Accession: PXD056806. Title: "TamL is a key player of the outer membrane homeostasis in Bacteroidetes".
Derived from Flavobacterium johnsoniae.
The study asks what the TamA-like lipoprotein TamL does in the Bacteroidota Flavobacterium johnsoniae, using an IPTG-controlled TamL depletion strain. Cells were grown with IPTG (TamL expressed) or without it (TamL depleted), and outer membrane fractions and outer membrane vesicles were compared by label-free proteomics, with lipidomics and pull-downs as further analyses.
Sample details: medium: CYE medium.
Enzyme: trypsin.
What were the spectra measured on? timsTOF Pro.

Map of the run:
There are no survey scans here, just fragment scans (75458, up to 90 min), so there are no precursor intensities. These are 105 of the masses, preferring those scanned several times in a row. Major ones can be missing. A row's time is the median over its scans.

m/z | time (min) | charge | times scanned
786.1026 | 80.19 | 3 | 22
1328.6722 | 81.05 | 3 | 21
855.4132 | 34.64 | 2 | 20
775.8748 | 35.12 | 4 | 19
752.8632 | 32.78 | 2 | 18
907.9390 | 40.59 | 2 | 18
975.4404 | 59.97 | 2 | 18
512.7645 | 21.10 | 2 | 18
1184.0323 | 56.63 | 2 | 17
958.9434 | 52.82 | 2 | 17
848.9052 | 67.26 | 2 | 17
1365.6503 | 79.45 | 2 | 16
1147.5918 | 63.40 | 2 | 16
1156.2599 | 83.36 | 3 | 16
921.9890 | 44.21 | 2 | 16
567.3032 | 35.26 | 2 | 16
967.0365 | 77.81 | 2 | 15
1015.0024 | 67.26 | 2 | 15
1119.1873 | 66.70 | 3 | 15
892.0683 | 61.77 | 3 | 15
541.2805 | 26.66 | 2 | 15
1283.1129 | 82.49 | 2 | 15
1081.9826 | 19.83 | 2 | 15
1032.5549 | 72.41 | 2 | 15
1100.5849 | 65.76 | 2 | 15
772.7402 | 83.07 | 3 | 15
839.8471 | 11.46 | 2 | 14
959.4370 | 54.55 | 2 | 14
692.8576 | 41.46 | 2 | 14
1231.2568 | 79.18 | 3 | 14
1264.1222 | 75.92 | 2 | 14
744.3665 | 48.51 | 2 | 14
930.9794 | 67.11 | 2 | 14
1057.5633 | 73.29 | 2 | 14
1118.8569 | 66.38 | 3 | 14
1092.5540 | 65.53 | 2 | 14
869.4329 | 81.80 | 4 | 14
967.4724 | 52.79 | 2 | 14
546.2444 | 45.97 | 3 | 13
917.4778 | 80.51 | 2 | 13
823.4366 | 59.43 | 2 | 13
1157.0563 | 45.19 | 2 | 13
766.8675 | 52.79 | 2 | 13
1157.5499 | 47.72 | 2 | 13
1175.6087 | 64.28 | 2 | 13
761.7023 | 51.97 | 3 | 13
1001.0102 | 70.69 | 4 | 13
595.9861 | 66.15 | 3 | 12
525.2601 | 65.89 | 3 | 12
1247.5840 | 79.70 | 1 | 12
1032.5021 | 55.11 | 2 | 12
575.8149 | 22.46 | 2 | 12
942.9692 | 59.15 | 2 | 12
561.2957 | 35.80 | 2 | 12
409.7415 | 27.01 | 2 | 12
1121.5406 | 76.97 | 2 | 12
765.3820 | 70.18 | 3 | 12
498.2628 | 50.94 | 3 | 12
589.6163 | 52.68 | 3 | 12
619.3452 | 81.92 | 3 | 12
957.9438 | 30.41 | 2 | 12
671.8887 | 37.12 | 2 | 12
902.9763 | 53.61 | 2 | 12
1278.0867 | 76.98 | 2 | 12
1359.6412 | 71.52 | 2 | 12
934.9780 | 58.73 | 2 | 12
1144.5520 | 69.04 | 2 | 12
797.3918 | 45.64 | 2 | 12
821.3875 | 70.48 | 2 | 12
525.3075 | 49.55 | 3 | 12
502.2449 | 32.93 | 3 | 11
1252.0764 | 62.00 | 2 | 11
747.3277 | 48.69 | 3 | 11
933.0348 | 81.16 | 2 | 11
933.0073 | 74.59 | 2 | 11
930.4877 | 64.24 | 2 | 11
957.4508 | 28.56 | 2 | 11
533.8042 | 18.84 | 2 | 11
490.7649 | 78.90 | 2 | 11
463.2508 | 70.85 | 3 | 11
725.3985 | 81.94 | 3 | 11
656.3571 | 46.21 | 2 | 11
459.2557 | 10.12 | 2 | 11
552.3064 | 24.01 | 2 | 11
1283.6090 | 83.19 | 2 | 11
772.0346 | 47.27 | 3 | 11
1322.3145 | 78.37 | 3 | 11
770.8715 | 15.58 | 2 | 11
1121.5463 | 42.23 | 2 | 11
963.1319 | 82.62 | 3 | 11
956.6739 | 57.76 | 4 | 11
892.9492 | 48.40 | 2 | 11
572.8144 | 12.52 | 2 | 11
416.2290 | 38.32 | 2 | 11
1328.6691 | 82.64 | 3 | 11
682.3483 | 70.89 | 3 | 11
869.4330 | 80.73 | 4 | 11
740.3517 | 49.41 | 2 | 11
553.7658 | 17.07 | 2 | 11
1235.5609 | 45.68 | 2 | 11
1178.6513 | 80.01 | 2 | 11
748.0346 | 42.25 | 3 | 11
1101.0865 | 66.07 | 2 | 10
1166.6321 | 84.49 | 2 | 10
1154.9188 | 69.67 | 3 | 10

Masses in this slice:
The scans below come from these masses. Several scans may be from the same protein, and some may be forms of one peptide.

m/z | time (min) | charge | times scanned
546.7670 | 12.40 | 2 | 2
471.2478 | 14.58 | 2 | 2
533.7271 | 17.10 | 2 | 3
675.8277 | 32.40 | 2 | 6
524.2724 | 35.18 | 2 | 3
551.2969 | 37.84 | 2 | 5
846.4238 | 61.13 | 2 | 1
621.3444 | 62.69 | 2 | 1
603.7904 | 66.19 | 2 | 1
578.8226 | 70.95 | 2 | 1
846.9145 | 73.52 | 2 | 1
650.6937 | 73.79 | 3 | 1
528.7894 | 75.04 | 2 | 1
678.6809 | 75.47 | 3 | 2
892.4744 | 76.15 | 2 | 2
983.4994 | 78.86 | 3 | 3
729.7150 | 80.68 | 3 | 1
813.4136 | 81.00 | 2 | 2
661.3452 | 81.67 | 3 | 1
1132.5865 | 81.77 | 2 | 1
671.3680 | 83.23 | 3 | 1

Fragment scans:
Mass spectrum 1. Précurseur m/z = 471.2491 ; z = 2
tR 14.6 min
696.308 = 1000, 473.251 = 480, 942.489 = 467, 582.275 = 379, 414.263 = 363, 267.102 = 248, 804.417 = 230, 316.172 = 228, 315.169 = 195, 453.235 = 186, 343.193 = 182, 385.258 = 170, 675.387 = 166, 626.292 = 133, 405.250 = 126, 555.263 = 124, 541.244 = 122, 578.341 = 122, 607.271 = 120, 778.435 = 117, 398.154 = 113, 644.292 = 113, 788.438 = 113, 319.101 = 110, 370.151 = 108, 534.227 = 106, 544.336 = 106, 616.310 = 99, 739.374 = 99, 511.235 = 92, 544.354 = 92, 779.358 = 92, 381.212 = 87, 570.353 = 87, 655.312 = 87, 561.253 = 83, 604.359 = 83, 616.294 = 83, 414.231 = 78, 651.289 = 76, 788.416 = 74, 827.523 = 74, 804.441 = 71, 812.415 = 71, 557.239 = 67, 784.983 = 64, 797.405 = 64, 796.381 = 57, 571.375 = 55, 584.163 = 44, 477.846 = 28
Proposed peptide: HEMLANVK
Match confidence: 0.99
Competing matches: none found
Fragment assignments:
- y5, 544.354
- y6, 675.387
- y7, 804.417
- b3, 398.154
- b4, 511.235
- b5, 582.275
- b6, 696.308
- y3-17, 343.193
- y4-17, 414.231
- a3, 370.151
- MLA internal, 316.172

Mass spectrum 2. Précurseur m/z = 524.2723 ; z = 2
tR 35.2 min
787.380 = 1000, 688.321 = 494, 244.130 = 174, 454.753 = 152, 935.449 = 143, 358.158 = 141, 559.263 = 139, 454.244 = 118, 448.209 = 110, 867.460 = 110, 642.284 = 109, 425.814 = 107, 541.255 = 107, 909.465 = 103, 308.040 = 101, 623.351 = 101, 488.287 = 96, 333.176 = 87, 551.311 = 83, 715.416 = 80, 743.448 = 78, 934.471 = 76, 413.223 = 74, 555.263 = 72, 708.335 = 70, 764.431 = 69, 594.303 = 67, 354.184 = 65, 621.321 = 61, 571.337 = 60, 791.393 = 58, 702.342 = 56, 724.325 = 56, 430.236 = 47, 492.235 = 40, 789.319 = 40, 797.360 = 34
Proposed peptide: LFVEEPEGK
Match confidence: 0.99
Competing matches: none found
Fragment assignments:
- y3, 333.176
- y4, 430.236
- y5, 559.263
- y6, 688.321
- y7, 787.380
- y5-18, 541.255
- VEE internal, 358.158

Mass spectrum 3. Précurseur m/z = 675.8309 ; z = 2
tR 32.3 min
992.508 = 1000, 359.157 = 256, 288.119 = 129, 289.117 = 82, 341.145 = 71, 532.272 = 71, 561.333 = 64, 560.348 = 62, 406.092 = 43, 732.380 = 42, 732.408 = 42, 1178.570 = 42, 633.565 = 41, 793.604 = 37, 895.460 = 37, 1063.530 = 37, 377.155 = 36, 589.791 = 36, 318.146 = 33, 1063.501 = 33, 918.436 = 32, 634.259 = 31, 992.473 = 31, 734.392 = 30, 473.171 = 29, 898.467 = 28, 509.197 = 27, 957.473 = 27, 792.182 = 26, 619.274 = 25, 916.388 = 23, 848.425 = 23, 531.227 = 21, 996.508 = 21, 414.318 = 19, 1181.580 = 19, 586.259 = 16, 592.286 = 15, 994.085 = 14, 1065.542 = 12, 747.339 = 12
Proposed peptide: TADAPYGDGSGIVK
Match confidence: 0.90
Competing matches: none found
Fragment assignments:
- y6, 560.348
- y8, 732.380
- y9, 895.460
- y10, 992.508
- y11, 1063.530
- y11(2+), 532.272
- y12, 1178.570
- y12(2+), 589.791
- b3, 288.119
- b4, 359.157
- b6, 619.274
- b4-18, 341.145
- PYG internal, 318.146

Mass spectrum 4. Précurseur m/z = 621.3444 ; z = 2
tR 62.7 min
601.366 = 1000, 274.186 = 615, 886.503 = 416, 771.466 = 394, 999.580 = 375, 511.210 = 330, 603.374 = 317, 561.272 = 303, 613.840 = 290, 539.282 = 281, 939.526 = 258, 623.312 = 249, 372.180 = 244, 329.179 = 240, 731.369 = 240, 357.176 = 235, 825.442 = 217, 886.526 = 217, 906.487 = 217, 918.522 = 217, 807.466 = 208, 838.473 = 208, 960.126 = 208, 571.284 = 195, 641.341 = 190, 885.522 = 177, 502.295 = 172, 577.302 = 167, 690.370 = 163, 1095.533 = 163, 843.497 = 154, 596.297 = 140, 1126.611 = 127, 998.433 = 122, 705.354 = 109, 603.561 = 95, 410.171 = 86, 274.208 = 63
Proposed peptide: ENINGIVLDVR
Match confidence: 0.99
Competing matches: none found
Fragment assignments:
- y2, 274.186
- y4, 502.295
- y5, 601.366
- y7, 771.466
- y8, 885.522
- b3, 357.176
- b5-17, 511.210
- b6-18, 623.312
- a3, 329.179

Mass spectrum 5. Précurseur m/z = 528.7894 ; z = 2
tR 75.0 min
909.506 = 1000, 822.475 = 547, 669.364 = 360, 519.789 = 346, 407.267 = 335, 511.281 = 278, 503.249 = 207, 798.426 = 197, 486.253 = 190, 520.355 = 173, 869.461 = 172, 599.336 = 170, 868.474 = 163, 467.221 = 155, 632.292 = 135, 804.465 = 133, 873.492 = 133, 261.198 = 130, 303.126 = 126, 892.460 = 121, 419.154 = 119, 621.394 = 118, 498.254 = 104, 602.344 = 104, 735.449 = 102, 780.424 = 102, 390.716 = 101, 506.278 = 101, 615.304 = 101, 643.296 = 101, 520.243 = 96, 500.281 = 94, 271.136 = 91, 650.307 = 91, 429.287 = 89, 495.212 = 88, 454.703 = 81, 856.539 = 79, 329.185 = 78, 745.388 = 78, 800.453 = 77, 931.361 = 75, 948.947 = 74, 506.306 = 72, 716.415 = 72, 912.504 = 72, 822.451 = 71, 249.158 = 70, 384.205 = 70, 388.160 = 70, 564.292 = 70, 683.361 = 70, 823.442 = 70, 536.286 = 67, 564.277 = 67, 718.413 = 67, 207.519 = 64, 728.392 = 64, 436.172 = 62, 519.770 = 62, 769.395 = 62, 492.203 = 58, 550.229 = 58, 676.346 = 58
Proposed peptide: FSSNTLFLK
Match confidence: 0.99
Competing matches: none found
Fragment assignments:
- y3, 407.267
- y4, 520.355
- y5, 621.394
- y6, 735.449
- y7, 822.475
- y8, 909.506
- b6, 650.307
- y6-17, 718.413
- y7-18, 804.465
- b4-17, 419.154
- b6-18, 632.292
- b8-18, 892.460
- precursor-18(2+), 519.789
- NTL internal, 329.185

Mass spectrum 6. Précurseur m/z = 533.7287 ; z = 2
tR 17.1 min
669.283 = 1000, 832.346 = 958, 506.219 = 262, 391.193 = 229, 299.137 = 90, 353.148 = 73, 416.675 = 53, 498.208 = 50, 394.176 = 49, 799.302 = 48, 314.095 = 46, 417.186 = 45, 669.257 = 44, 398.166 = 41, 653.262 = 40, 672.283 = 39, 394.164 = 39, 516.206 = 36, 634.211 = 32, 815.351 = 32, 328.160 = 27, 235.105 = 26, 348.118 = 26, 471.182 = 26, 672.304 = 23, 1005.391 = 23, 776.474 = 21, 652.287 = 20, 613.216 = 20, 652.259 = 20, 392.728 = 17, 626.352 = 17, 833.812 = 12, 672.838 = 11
Proposed peptide: AYYYDSER
Match confidence: 0.99
Competing matches: none found
Fragment assignments:
- y3, 391.193
- y4, 506.219
- y5, 669.283
- y6, 832.346
- y6(2+), 416.675
- y7(2+), 498.208
- b2, 235.105
- b3, 398.166
- y5-17, 652.259

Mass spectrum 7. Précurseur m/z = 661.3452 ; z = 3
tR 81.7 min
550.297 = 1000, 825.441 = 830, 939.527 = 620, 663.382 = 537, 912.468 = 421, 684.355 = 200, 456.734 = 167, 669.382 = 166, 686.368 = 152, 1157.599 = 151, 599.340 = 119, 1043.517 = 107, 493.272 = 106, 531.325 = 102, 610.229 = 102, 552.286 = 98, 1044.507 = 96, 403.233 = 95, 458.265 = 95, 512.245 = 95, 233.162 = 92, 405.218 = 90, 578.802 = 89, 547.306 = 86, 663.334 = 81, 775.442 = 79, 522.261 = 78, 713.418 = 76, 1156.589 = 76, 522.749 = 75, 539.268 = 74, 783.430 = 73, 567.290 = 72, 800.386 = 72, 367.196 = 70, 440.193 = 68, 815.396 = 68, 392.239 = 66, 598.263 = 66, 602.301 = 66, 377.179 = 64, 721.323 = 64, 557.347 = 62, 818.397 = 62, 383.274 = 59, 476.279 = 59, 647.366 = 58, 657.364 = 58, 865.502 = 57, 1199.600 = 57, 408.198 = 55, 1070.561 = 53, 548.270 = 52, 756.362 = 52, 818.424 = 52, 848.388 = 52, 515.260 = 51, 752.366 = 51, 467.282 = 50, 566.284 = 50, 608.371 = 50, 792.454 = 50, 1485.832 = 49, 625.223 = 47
Proposed peptide: DIKLESPEMLYLFLDR
Match confidence: 0.99
Competing matches: none found
Fragment assignments:
- y3, 403.233
- y4, 550.297
- y5, 663.382
- y7, 939.527
- y8, 1070.561
- y9, 1199.600
- b5, 599.340
- b6, 686.368
- b7, 783.430
- b8, 912.468
- b8(2+), 456.734
- b9, 1043.517
- b9(2+), 522.261
- b10, 1156.589
- b10(2+), 578.802
- y6-17(2+), 405.218
- MLY internal, 408.198

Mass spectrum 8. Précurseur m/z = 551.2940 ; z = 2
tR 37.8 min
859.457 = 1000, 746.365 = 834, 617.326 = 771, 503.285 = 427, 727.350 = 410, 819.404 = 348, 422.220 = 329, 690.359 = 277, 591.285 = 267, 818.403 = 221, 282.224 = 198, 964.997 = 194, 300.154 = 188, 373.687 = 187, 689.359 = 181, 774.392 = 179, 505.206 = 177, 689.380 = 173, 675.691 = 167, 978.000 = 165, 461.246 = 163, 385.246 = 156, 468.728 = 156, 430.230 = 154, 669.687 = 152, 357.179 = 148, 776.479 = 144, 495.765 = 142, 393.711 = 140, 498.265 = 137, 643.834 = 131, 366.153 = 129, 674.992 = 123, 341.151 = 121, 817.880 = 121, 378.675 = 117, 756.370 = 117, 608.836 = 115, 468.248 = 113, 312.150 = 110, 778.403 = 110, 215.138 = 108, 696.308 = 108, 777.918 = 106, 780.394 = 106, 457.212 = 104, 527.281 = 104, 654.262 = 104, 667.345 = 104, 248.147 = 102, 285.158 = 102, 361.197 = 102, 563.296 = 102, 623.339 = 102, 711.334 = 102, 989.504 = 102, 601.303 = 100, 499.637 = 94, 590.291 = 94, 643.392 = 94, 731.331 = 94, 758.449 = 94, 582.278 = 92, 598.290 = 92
Proposed peptide: unassigned

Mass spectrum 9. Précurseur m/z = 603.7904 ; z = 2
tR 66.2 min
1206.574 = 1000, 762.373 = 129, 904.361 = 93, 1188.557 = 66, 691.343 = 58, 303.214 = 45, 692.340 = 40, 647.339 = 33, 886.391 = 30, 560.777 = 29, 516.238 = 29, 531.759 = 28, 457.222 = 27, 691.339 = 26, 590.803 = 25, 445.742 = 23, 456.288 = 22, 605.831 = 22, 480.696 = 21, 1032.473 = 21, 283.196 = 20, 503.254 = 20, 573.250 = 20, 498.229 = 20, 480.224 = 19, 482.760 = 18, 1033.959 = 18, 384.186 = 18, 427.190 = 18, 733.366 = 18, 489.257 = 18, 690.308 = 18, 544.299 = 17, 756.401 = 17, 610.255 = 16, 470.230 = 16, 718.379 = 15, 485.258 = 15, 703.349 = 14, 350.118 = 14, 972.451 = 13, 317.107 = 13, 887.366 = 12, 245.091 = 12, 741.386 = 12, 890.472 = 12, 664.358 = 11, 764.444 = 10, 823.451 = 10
Proposed peptide: DWITSTEAQR
Match confidence: 0.30
Competing matches: none found
Fragment assignments:
- y4, 503.254
- y6, 691.339
- b4, 516.238
- b9, 1032.473
- b4-18, 498.229
- b8-18, 886.391
- precursor, 1206.574

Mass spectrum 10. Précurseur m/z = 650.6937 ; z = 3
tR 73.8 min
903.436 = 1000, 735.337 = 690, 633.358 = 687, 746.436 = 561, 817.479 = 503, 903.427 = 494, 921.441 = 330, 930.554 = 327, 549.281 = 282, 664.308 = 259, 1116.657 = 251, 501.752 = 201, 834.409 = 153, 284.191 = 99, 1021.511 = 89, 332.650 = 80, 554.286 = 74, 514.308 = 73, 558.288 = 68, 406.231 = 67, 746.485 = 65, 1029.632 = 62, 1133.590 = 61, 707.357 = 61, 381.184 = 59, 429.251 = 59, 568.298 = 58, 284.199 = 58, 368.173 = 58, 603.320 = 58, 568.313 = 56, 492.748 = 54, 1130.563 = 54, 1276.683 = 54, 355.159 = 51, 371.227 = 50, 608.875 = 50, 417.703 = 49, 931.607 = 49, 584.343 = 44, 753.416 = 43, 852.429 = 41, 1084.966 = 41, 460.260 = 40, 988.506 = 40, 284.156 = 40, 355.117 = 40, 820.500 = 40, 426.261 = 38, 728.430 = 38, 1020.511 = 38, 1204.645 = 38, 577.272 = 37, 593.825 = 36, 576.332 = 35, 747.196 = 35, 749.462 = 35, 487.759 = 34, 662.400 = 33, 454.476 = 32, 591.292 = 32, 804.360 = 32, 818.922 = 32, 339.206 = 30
Proposed peptide: HVGSPADAVSVLAIGAVTASK
Match confidence: 0.99
Competing matches: none found
Fragment assignments:
- y4, 406.231
- y6, 576.332
- y7, 633.358
- y8, 746.436
- y9, 817.479
- y10, 930.554
- y11, 1029.632
- y12, 1116.657
- b4, 381.184
- b6, 549.281
- b7, 664.308
- b7(2+), 332.650
- b8, 735.337
- b8(2+), 368.173
- b9, 834.409
- b9(2+), 417.703
- b10, 921.441
- b11, 1020.511
- b12, 1133.590
- b13, 1204.645
- y8-18, 728.430
- b10-18, 903.436
- b11-18(2+), 501.752
- b12-18(2+), 558.288
- b13-18(2+), 593.825
- VLA internal, 284.199
- PADA internal, 355.159
- SVLA internal, 371.227

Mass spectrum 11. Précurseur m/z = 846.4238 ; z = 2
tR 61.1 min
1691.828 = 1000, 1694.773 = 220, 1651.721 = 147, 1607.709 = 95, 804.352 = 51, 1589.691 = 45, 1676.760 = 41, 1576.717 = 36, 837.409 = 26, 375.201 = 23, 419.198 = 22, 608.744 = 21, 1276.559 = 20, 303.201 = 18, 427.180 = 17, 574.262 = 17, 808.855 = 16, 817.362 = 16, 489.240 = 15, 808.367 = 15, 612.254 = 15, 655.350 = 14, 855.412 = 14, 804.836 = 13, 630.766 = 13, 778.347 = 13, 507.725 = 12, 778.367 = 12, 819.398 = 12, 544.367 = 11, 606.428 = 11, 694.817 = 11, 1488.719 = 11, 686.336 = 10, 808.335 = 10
Proposed peptide: RFDTFDTTYEIVGK
Match confidence: 0.90
Competing matches: none found
Fragment assignments:
- y3, 303.201
- b3, 419.198
- b9(2+), 574.262
- b10, 1276.559
- b12, 1488.719
- y12-17(2+), 686.336
- precursor-18(2+), 837.409

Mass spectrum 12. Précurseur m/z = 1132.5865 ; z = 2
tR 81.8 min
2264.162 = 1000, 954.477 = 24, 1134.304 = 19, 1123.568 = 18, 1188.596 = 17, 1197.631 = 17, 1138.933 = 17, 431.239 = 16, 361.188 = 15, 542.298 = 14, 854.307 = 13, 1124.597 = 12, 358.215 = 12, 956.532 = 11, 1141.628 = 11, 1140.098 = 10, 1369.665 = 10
Proposed peptide: LPFPSIVVASENDPYALFER
Match confidence: 0.60
Competing matches: none found
Fragment assignments:
- b3, 358.215
- b5, 542.298
- precursor-18(2+), 1123.568
- precursor, 2264.162

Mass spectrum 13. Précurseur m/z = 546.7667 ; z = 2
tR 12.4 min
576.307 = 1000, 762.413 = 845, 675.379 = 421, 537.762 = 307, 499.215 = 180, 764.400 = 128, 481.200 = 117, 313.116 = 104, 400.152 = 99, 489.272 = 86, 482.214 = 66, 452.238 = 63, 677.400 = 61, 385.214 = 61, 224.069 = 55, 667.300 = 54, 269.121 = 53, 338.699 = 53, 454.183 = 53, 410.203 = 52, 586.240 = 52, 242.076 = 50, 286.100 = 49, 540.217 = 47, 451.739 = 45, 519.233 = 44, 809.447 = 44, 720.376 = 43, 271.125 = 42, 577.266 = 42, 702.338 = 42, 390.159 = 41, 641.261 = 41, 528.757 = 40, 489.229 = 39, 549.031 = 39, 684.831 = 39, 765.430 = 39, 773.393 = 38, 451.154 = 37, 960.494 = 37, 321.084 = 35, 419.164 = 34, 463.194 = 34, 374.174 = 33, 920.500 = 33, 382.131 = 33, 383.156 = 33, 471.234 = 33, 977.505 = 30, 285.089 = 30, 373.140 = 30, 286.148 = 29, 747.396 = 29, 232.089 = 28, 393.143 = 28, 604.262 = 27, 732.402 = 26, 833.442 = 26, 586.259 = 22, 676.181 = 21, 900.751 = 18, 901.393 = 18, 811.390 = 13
Proposed peptide: no confident match

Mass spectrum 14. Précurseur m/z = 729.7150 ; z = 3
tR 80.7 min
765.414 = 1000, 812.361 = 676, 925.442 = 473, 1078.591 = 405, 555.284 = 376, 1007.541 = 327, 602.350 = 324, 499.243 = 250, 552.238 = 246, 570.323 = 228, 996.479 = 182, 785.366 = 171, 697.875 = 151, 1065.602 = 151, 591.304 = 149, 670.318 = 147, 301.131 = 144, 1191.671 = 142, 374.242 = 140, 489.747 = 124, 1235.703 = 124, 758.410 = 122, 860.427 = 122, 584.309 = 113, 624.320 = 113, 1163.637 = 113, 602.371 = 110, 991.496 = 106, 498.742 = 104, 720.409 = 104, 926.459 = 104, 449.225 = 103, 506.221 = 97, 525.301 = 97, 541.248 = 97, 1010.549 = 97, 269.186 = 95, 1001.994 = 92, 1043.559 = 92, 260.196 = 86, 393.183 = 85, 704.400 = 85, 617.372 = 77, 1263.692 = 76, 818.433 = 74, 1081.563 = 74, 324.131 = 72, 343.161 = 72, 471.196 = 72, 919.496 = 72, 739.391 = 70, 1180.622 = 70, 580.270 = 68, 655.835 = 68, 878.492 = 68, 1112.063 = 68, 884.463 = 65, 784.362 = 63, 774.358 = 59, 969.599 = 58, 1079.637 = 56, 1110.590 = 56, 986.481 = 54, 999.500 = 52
Proposed peptide: DHEVAPYIALAEIYDINLK
Match confidence: 0.70
Competing matches: DHEVAPYIALAEIYDINIK (confidence 0.25)
These differ only by I and L, which have the same mass.
Fragment assignments (first sequence):
- y2, 260.196
- y3, 374.242
- y5, 602.350
- y6, 765.414
- y7, 878.492
- y8, 1007.541
- y9, 1078.591
- y10, 1191.671
- b5, 552.238
- b7, 812.361
- b8, 925.442
- b9, 996.479
- b9(2+), 498.742
- b10(2+), 555.284
- b11, 1180.622
- b9-18(2+), 489.747
- a7, 784.362
- DIN internal, 343.161

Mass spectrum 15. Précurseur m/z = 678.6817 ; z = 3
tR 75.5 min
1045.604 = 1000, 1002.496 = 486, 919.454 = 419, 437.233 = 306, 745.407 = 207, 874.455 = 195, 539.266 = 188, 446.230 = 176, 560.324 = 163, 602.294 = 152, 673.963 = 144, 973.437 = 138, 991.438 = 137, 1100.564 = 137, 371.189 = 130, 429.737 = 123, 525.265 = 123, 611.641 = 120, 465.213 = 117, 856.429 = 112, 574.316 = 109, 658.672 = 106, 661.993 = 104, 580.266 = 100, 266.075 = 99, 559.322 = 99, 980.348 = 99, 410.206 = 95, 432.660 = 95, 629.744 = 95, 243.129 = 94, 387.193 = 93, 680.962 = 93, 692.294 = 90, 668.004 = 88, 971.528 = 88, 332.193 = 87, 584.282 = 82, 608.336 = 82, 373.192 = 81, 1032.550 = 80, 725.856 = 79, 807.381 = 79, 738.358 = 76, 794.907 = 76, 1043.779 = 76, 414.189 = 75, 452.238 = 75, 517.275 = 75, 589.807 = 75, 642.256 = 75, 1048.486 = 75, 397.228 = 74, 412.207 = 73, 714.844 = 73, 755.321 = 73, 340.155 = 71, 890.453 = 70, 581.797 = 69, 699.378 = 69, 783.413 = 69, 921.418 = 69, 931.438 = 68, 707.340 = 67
Proposed peptide: LKADNFTEIEQWLNGQK
Match confidence: 0.90
Competing matches: none found
Fragment assignments:
- y3, 332.193
- y4, 446.230
- y5, 559.322
- y6, 745.407
- y7(2+), 437.233
- y8, 1002.496
- b8, 919.454
- b9, 1032.550
- b12(2+), 738.358
- b13(2+), 794.907
- y7-17, 856.429
- b5-17, 525.265
- b7-17(2+), 387.193

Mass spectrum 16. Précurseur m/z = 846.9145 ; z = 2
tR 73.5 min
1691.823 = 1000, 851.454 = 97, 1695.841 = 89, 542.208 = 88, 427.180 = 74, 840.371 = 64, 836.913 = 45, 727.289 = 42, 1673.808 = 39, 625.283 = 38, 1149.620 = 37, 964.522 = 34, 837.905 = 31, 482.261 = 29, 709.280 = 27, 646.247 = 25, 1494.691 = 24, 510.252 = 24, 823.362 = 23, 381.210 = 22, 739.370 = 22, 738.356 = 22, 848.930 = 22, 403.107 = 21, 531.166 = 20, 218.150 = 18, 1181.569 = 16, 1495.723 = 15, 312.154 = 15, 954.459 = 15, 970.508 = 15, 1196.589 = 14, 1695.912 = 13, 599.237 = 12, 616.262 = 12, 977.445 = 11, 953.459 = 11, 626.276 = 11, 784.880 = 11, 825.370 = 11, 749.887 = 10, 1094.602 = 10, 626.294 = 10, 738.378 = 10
Proposed peptide: unidentified

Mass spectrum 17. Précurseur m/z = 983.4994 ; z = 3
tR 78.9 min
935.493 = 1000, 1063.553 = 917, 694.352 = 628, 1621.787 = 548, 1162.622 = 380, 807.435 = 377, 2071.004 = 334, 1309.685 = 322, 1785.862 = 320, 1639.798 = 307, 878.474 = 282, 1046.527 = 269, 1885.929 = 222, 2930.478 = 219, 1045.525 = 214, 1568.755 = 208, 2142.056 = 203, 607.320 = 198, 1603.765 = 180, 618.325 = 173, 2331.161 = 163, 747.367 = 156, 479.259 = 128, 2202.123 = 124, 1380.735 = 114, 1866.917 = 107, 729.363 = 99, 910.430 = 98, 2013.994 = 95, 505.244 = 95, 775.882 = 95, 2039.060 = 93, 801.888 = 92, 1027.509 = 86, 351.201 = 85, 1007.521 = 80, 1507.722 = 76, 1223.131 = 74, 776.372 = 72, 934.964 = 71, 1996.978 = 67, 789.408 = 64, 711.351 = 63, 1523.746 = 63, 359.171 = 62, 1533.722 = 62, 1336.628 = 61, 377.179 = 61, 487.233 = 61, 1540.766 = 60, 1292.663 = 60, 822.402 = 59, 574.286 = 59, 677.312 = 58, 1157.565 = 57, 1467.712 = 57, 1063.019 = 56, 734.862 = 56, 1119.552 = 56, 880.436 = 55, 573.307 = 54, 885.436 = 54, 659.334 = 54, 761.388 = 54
Proposed peptide: SNTTLTFEDFRTEVLNDYRIAVTSR
Match confidence: 0.30
Competing matches: N(deam)GRLLEAFQQAYTEYERAIQNGFTK (confidence 0.05)
The fragments do not clearly separate these candidates.
Fragment assignments (first sequence):
- y19, 2331.161
- b16(2+), 934.964
- y9-17, 1063.553
- y19-17(2+), 1157.565
- b7-18, 747.367

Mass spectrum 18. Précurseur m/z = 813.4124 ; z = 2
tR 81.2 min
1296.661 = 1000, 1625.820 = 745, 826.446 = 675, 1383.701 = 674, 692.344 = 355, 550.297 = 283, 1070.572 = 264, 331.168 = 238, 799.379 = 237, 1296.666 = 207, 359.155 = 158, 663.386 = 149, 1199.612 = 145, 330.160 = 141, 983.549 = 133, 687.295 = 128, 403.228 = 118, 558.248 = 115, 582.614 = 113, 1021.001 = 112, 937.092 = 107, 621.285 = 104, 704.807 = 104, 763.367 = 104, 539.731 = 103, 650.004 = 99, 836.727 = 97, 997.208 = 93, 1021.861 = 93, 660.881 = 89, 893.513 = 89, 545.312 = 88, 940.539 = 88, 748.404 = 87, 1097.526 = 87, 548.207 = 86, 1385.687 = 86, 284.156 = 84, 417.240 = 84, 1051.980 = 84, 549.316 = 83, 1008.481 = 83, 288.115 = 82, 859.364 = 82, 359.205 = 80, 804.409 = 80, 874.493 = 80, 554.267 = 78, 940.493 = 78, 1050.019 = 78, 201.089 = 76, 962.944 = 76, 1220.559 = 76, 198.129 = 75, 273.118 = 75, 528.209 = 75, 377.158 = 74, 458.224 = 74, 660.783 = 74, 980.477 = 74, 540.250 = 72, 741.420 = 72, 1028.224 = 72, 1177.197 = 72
Relative to scan 7, the neutral mass is about 356.20 Da lighter. Recurring here: scan 7's y3, y4, y5, y8 and y9. Moved by the same mass: that scan's b6 to 330.160 (b3 here).
Proposed peptide: LESPEMLYLFLDR
Match confidence: 0.99
Competing matches: none found
Fragment assignments:
- y3, 403.228
- y4, 550.297
- y5, 663.386
- y6, 826.446
- y8, 1070.572
- y9, 1199.612
- y10, 1296.666
- y11, 1383.701
- y11(2+), 692.344
- b3, 330.160
- b6, 687.295
- y2-17, 273.118
- precursor-18(2+), 804.409
- precursor, 1625.820

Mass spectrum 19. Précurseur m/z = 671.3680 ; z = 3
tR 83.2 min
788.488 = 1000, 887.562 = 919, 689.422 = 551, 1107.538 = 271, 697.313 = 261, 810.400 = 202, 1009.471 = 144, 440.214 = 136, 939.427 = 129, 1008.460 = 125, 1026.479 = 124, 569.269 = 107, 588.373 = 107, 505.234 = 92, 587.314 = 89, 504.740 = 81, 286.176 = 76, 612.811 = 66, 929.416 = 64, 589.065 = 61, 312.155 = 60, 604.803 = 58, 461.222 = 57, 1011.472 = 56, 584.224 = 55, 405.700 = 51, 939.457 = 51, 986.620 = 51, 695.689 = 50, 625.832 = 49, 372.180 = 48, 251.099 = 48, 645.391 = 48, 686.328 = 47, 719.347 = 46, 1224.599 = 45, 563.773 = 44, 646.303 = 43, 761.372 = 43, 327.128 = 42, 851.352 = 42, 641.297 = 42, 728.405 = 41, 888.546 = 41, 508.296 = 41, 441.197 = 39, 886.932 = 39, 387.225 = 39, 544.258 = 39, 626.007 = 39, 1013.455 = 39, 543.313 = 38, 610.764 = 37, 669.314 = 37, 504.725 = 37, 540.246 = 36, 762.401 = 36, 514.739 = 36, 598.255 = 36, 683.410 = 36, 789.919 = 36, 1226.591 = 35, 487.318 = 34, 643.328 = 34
Proposed peptide: KKSIIAFVTLAM(ox)LASC(cam)DK
Match confidence: 0.60
Competing matches: none found
Fragment assignments:
- y11, 1224.599
- y11(2+), 612.811
- y12(2+), 686.328
- b7, 788.488
- b8, 887.562
- y10-18, 1107.538

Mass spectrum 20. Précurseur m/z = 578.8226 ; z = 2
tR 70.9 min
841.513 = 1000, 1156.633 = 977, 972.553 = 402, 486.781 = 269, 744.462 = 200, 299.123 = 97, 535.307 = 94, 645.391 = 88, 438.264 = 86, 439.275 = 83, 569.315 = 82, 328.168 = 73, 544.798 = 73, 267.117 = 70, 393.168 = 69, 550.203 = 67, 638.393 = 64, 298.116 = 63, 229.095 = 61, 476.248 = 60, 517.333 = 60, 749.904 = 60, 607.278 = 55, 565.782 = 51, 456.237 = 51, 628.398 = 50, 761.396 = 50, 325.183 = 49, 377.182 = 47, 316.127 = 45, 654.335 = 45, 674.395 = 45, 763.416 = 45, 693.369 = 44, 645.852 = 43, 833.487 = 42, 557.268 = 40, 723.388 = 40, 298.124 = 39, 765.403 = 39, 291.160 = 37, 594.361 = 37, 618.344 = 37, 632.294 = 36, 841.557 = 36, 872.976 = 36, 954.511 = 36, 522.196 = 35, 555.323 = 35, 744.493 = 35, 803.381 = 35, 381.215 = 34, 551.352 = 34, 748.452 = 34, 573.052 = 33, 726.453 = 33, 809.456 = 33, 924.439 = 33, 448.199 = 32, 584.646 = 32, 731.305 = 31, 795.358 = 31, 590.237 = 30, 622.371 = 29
Proposed peptide: SPMPVQILSGK
Match confidence: 0.99
Competing matches: none found
Fragment assignments:
- y5, 517.333
- y6, 645.391
- y7, 744.462
- y8, 841.513
- y9, 972.553
- y9(2+), 486.781
- y10(2+), 535.307
- y7-18, 726.453
- b3-18, 298.124
- precursor, 1156.633
- MPV internal, 328.168
- PVQIL internal, 551.352

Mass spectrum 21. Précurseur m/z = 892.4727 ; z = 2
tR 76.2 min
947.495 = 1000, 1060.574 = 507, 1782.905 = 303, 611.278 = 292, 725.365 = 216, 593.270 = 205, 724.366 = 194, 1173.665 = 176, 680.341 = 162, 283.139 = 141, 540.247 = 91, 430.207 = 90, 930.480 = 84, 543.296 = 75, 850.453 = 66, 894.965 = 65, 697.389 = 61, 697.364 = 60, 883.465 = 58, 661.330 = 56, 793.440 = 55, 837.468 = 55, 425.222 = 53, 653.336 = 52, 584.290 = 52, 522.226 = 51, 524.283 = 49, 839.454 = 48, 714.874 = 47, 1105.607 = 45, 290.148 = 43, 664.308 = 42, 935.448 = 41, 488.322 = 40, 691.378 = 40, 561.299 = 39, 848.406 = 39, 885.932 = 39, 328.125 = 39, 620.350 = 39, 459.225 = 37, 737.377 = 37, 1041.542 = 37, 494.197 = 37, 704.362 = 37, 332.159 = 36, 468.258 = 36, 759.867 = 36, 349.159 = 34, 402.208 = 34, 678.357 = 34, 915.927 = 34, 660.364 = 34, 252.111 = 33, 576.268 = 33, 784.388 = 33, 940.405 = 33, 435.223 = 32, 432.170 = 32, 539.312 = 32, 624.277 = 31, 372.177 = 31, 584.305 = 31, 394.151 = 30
Proposed peptide: AAFYSAILPGLGQAYNK
Match confidence: 0.90
Competing matches: none found
Fragment assignments:
- y6, 680.341
- y8, 850.453
- y9, 947.495
- y10, 1060.574
- y11, 1173.665
- b3, 290.148
- b5, 540.247
- b6, 611.278
- b7, 724.366
- y9-17, 930.480
- b5-18, 522.226
- b6-18, 593.270
- precursor-18(2+), 883.465
- YSAI internal, 435.223
- PGLGQA internal, 524.283

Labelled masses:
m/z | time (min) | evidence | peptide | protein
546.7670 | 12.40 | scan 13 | unknown | -
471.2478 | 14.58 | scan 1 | HEMLANVK | TonB-dependent receptor (A5FIR8)
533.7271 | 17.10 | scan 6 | AYYYDSER | TonB-dependent receptor (A5FIR8)
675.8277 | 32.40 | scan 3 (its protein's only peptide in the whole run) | TADAPYGDGSGIVK | Beta-glucanase, GH16 family (A0A1M5P0C6) (rests on one peptide)
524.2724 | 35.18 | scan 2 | LFVEEPEGK | hypA
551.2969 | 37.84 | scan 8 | unknown | -
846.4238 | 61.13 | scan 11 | RFDTFDTTYEIVGK | DNA-binding transcriptional regulator, LysR family (A0A1M5RXY0)
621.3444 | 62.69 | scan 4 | ENINGIVLDVR | Carboxyl-terminal processing protease (A0A1M5GQG6)
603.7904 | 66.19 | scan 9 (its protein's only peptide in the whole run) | DWITSTEAQR (only a guess) | Mobilization protein (A0A1M5V854), if the peptide is right (rests on one peptide)
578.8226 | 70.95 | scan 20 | SPMPVQILSGK | TonB-dependent receptor (A5FIR8)
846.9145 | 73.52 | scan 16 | unknown | -
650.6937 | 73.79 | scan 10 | HVGSPADAVSVLAIGAVTASK | Por secretion system C-terminal sorting domain-containing protein (A0A1M5NVC3)
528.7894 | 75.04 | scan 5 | FSSNTLFLK | TonB-dependent receptor (A5FIR8)
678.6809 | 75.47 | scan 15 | LKADNFTEIEQWLNGQK | DNA-binding transcriptional regulator, LysR family (A0A1M5RXY0)
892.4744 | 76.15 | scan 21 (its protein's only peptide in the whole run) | AAFYSAILPGLGQAYNK | DUF5683 domain-containing protein (A0A1M7DNT5) (rests on one peptide)
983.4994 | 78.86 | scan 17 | SNTTLTFEDFRTEVLNDYRIAVTSR (only a guess) | -
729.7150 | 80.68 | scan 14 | DHEVAPYIALAEIYDINLK (I or L uncertain) | Hypothetical lipoprotein (A5FNC0)
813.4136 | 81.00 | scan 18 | LESPEMLYLFLDR | Hypothetical lipoprotein (A5FNC0)
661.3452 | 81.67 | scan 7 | DIKLESPEMLYLFLDR | Hypothetical lipoprotein (A5FNC0)
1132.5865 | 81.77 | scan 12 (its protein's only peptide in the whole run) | LPFPSIVVASENDPYALFER (uncertain) | Alpha/beta hydrolase (A0A1M7C8F2), if the peptide is right (rests on one peptide)
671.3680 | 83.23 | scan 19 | KKSIIAFVTLAM(ox)LASC(cam)DK (uncertain) | Hypothetical lipoprotein (A5FNC0), if the peptide is right

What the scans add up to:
- Scans 1, 5, 6 and 20: 4 peptides of TonB-dependent receptor (Fjoh_1875, A5FIR8). These scans cover residues 63-73, 165-173, 272-279 and 315-322 of its 681 residues.
- Scans 7, 14 and 18: 3 peptides of Hypothetical lipoprotein (Fjoh_0264, A5FNC0). These scans cover residues 67-82 and 185-203 of its 254 residues. Scan 19 may belong here too.
- Scans 11 and 15: 2 peptides of DNA-binding transcriptional regulator, LysR family (SAMN05444388_10954, A0A1M5RXY0). These scans cover residues 144-157 and 177-193 of its 301 residues.